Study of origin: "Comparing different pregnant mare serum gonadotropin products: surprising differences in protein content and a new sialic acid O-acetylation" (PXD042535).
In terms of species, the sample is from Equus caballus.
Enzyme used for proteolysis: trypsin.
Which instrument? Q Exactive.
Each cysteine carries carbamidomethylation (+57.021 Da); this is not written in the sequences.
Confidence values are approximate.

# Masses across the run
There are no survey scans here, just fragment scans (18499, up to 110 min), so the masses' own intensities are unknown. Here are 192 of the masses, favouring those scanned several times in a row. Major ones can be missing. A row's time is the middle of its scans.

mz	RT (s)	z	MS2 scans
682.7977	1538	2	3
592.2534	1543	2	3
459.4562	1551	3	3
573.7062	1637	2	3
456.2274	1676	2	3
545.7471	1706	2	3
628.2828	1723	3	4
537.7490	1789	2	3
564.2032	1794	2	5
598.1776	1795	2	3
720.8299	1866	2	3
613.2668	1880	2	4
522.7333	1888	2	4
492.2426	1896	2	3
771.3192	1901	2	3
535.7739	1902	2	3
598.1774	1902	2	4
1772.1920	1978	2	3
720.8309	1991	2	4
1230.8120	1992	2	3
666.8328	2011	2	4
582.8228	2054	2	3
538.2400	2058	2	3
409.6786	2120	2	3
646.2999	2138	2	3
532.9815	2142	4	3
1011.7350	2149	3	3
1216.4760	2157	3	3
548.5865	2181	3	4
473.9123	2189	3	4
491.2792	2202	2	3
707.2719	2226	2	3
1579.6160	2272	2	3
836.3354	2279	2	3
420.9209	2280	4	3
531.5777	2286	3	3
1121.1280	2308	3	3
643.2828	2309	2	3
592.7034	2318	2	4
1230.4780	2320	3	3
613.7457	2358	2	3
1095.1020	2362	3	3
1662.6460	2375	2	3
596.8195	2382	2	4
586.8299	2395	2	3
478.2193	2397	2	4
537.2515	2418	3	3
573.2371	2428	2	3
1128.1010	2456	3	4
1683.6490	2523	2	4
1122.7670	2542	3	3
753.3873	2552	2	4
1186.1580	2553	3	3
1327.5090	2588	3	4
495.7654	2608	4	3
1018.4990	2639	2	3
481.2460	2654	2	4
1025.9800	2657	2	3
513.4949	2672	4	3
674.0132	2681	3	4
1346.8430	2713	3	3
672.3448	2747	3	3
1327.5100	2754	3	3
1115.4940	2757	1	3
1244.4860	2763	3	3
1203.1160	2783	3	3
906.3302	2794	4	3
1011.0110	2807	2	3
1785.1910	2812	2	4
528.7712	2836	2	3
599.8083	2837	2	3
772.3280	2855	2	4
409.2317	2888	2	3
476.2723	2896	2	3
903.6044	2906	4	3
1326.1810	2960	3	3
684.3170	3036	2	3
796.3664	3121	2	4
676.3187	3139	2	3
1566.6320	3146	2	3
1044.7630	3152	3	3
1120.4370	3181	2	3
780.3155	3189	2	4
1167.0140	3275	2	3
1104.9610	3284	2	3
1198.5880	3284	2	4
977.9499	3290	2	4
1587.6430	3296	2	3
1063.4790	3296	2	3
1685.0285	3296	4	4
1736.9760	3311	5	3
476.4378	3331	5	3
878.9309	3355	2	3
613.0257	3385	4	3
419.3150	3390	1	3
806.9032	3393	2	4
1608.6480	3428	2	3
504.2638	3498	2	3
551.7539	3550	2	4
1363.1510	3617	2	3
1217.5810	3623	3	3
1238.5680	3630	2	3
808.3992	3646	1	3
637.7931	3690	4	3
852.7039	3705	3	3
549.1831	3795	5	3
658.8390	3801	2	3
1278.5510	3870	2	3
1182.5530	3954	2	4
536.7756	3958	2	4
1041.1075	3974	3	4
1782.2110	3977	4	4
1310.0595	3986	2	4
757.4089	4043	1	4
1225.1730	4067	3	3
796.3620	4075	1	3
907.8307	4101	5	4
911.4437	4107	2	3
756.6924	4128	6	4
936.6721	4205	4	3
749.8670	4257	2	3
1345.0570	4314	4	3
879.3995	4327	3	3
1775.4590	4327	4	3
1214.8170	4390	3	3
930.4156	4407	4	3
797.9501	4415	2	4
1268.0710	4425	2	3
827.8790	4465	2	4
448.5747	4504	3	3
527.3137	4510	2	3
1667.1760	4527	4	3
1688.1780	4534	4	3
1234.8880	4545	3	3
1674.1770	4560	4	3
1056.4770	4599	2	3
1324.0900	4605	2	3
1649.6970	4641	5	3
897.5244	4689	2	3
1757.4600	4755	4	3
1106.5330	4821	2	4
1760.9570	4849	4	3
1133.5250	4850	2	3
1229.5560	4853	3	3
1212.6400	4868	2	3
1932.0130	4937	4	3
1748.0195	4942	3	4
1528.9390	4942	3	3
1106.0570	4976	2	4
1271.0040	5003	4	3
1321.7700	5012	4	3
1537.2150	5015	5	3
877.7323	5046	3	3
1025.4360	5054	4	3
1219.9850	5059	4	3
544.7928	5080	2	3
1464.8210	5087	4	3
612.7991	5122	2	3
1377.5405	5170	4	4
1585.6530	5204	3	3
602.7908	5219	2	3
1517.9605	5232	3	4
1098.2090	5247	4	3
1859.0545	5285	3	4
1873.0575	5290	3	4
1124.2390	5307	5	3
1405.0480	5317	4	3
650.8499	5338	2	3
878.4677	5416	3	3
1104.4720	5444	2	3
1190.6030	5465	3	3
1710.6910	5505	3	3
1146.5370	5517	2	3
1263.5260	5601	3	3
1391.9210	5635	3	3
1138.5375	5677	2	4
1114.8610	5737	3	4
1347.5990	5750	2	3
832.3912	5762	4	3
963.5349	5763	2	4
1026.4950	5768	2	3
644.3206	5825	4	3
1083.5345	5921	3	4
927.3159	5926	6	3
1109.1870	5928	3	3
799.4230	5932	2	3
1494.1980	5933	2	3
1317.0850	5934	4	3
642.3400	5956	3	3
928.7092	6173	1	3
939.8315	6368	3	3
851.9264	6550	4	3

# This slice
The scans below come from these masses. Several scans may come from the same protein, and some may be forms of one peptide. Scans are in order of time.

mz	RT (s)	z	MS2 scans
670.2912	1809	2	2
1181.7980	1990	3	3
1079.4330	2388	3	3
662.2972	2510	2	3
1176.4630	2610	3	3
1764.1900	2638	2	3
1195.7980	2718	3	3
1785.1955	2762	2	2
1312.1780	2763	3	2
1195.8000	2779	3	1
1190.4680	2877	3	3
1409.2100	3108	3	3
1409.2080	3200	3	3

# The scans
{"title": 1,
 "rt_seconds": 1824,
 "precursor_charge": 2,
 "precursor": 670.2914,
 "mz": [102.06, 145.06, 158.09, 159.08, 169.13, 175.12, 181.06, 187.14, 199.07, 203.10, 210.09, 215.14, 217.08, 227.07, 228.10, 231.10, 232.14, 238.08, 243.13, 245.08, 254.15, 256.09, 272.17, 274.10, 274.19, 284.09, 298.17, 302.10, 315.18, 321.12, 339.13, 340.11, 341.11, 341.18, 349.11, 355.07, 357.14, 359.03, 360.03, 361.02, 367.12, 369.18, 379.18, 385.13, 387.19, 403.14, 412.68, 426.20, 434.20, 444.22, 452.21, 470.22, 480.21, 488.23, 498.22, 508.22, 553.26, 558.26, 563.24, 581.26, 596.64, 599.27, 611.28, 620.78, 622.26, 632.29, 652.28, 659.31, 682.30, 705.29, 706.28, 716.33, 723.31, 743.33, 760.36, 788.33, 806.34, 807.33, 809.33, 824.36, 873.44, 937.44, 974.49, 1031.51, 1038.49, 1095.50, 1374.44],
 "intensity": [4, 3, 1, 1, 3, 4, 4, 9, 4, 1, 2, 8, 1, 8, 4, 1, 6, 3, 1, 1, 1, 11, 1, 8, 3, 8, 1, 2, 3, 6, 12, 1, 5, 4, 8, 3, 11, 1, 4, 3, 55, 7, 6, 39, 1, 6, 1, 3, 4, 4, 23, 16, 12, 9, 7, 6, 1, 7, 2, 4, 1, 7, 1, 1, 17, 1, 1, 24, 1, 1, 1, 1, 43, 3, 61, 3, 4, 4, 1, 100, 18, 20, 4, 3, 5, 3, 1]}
Leading candidate: EN[+0.9840]GTITTNEM[+15.9949]GR
Certainty: very high
Identified fragments:
| m/z | ion |
|---|---|
| 102.06 | a1+ |
| 158.09 | y1-NH3+ |
| 159.08 | int. GT |
| 175.12 | y1+ |
| 187.14 | int. TI-CO |
| 203.10 | int. TT |
| 215.14 | int. TI |
| 217.08 | a2+ |
| 227.07 | b2-H2O+ |
| 232.14 | y2+ |
| 245.08 | b2+ |
| 274.10 | a3+ |
| 284.09 | b3-H2O+ |
| 302.10 | b3+ |
| 315.18 | y3-CH4SO+ |
| 379.18 | y3+ |
| 385.13 | b4-H2O+ |
| 387.19 | int. N[+0.9840]GTI |
| 403.14 | b4+ |
| 412.68 | y7++ |
| 444.22 | y4-CH4SO+ |
| 498.22 | b5-H2O+ |
| 508.22 | y4+ |
| 558.26 | y5-CH4SO+ |
| 599.27 | b6-H2O+ |
| 622.26 | y5+ |
| 659.31 | y6-CH4SO+ |
| 705.29 | y6-H2O+ |
| 706.28 | y6-NH3+ |
| 723.31 | y6+ |
| 760.36 | y7-CH4SO+ |
| 806.34 | y7-H2O+ |
| 807.33 | y7-NH3+ |
| 824.36 | y7+ |
| 873.44 | y8-CH4SO+ |
| 937.44 | y8+ |
| 974.49 | y9-CH4SO+ |
| 1031.51 | y10-CH4SO+ |
| 1038.49 | y9+ |
| 1095.50 | y10+ |

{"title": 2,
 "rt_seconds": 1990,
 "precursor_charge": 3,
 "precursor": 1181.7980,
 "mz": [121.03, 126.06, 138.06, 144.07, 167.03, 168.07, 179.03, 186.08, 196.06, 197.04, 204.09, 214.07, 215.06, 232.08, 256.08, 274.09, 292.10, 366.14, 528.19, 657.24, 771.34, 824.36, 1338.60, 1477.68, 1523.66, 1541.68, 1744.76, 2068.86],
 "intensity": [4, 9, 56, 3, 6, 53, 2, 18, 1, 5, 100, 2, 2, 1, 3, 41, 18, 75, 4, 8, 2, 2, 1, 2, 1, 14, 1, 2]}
Leading candidate: not identified

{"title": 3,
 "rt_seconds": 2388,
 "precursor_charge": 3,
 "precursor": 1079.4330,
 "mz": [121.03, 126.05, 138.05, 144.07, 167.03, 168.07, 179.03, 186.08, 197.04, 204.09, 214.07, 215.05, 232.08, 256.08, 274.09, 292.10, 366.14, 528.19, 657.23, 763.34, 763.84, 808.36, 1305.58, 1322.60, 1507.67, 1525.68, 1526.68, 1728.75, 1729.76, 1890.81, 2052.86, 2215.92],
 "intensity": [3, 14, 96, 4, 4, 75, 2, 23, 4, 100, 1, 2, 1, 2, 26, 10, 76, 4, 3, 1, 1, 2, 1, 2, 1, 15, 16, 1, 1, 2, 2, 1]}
Leading candidate: unassigned

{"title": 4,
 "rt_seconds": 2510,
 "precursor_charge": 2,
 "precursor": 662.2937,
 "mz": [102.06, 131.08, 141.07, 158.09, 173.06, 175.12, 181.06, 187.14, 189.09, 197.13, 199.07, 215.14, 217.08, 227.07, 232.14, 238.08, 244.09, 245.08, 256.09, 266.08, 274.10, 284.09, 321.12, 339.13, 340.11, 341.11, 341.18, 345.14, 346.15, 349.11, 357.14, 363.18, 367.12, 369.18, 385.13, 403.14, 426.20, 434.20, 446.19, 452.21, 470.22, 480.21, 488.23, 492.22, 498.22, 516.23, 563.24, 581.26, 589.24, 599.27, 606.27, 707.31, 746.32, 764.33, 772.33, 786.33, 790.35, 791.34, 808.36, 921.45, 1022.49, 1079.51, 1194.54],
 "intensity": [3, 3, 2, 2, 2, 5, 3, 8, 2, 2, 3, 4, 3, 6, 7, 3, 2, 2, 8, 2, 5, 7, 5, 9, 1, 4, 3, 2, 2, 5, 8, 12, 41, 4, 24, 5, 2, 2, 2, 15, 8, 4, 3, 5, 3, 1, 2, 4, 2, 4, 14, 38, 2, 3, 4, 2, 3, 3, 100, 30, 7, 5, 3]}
Against scan 1, the neutral mass is about 16.00 Da lighter. The peaks in common include scan 1's b2+, b4+, y1+ and y2+. Moved by the same mass: scan 1's y3+ to 363.18, y4+ to 492.22, y5+ to 606.27, y6+ to 707.31, y7+ to 808.36.
Leading candidate: EN[+0.9840]GTITTNEMGR
Certainty: very high
Identified fragments:
| m/z | ion |
|---|---|
| 102.06 | a1+ |
| 158.09 | y1-NH3+ |
| 173.06 | int. N[+0.9840]G |
| 175.12 | y1+ |
| 187.14 | int. TI-CO |
| 197.13 | int. TI-H2O |
| 215.14 | int. TI |
| 217.08 | a2+ |
| 227.07 | b2-H2O+ |
| 232.14 | y2+ |
| 244.09 | int. NE |
| 245.08 | b2+ |
| 274.10 | a3+ |
| 284.09 | b3-H2O+ |
| 345.14 | int. TNE |
| 346.15 | y3-NH3+ |
| 363.18 | y3+ |
| 385.13 | b4-H2O+ |
| 403.14 | b4+ |
| 446.19 | int. TTNE |
| 488.23 | a5+ |
| 492.22 | y4+ |
| 498.22 | b5-H2O+ |
| 516.23 | b5+ |
| 589.24 | y5-NH3+ |
| 599.27 | b6-H2O+ |
| 606.27 | y5+ |
| 707.31 | y6+ |
| 790.35 | y7-H2O+ |
| 791.34 | y7-NH3+ |
| 808.36 | y7+ |
| 921.45 | y8+ |
| 1022.49 | y9+ |
| 1079.51 | y10+ |
| 1194.54 | y11+ |

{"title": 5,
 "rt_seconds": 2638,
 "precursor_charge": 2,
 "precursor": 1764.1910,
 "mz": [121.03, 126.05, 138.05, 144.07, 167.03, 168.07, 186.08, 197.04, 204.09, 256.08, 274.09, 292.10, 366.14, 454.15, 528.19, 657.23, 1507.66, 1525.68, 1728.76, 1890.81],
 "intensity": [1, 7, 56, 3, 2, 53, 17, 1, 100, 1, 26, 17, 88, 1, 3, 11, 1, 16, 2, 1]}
Leading candidate: unidentified

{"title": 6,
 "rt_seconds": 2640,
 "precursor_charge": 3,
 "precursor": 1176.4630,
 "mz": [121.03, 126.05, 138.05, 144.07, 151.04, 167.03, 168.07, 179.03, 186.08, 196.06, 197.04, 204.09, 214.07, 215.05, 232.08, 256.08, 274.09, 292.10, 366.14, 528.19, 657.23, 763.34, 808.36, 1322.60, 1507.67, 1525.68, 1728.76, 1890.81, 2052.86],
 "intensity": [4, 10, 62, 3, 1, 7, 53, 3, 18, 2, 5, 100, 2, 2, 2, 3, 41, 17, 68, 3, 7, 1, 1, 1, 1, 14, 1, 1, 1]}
Leading candidate: none found

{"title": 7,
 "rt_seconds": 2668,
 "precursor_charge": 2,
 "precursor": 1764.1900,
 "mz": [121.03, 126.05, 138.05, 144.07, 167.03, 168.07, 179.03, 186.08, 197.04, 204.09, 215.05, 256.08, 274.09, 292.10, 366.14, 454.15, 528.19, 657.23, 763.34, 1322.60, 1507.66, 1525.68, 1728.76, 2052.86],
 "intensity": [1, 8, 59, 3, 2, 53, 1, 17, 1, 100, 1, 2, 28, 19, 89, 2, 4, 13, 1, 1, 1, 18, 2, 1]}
Leading candidate: no reliable match

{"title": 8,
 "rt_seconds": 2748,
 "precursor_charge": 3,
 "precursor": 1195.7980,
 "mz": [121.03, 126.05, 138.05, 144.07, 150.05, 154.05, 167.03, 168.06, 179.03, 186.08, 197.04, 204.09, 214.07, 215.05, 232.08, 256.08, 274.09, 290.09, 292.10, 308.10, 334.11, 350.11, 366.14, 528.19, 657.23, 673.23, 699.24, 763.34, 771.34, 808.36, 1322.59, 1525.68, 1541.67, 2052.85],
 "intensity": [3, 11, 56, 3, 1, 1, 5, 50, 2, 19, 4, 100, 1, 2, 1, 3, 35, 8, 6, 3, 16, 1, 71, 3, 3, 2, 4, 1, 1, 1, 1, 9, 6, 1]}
Leading candidate: unidentified

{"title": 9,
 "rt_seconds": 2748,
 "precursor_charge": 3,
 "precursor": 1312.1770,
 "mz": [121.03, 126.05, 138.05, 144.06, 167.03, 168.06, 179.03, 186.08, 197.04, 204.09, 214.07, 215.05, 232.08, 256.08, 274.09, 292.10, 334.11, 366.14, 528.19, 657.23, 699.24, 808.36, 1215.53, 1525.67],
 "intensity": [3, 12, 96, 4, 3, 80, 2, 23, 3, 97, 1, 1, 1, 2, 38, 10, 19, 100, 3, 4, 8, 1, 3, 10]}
Leading candidate: unassigned

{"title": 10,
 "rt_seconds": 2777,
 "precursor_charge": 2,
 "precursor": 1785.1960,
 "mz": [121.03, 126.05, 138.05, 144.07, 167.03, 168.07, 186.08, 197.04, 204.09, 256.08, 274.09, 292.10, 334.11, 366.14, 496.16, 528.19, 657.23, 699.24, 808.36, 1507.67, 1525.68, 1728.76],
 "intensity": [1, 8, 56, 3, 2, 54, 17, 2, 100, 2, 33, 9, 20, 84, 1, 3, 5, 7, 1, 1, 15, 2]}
Leading candidate: no confident match

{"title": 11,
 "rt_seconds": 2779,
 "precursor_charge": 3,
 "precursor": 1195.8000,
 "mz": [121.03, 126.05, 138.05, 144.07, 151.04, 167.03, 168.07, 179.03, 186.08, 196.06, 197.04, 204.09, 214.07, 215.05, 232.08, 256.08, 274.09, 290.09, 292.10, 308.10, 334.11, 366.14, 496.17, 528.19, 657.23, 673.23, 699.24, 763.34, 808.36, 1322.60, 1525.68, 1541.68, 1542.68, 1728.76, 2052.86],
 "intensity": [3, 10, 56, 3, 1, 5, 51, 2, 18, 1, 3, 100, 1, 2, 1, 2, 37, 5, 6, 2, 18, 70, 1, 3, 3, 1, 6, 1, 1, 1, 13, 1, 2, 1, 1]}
Leading candidate: not identified

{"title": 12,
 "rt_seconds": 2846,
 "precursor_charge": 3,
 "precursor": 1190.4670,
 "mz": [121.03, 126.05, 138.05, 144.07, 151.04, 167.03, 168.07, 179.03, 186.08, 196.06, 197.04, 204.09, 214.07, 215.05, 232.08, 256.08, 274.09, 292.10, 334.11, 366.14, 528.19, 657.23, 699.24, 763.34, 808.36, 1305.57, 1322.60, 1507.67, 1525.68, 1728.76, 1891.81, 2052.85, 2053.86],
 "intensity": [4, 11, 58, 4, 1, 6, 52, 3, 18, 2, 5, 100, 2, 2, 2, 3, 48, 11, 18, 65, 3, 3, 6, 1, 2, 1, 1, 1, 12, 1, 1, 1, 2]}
Leading candidate: no reliable match

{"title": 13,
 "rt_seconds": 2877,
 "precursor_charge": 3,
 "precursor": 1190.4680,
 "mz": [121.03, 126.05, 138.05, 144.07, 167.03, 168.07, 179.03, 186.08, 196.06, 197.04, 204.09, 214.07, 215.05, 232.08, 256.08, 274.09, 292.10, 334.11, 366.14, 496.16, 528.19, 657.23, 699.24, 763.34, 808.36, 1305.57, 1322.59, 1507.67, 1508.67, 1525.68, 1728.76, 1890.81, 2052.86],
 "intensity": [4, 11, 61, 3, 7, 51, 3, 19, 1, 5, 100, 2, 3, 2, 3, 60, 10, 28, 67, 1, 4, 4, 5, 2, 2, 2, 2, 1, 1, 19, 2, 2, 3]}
Leading candidate: not identified

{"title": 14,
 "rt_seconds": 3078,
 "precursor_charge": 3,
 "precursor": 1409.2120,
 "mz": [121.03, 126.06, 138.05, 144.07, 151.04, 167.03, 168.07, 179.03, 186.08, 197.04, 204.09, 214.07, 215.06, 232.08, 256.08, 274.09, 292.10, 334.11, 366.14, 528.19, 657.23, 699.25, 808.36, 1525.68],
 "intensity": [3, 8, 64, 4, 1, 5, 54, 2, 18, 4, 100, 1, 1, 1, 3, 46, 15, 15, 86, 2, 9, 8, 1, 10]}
Leading candidate: not identified

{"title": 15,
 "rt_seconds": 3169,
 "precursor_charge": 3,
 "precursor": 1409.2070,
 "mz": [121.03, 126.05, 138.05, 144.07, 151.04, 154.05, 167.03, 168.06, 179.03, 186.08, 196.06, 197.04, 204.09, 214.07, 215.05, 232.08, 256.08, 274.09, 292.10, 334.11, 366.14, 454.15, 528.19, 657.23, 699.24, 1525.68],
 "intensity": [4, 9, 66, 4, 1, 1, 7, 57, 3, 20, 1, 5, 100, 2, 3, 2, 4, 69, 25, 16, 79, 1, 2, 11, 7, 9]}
Leading candidate: no peptide assigned

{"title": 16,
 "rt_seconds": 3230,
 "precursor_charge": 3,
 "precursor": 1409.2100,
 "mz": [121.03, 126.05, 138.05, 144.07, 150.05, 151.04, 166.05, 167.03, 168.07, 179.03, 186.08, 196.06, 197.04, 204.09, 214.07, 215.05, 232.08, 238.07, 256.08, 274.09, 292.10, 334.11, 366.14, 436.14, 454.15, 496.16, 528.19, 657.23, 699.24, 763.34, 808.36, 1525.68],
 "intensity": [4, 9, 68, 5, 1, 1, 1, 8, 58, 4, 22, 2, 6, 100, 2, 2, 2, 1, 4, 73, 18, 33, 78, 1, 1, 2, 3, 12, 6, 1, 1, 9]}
Leading candidate: no confident match

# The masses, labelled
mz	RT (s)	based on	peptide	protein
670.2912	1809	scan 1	EN[+0.9840]GTITTNEM[+15.9949]GR	Lipocalin/cytosolic fatty-acid binding domain-containing protein (A0A9L0RPN5)
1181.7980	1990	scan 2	not assigned	-
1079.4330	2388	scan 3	not assigned	-
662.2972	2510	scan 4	EN[+0.9840]GTITTNEMGR	Lipocalin/cytosolic fatty-acid binding domain-containing protein (A0A9L0RPN5)
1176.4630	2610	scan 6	not assigned	-
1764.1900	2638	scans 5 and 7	not assigned	-
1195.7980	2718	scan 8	not assigned	-
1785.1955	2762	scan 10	not assigned	-
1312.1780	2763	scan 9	not assigned	-
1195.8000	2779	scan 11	not assigned	-
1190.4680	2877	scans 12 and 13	not assigned	-
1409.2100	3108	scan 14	not assigned	-
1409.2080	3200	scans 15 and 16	not assigned	-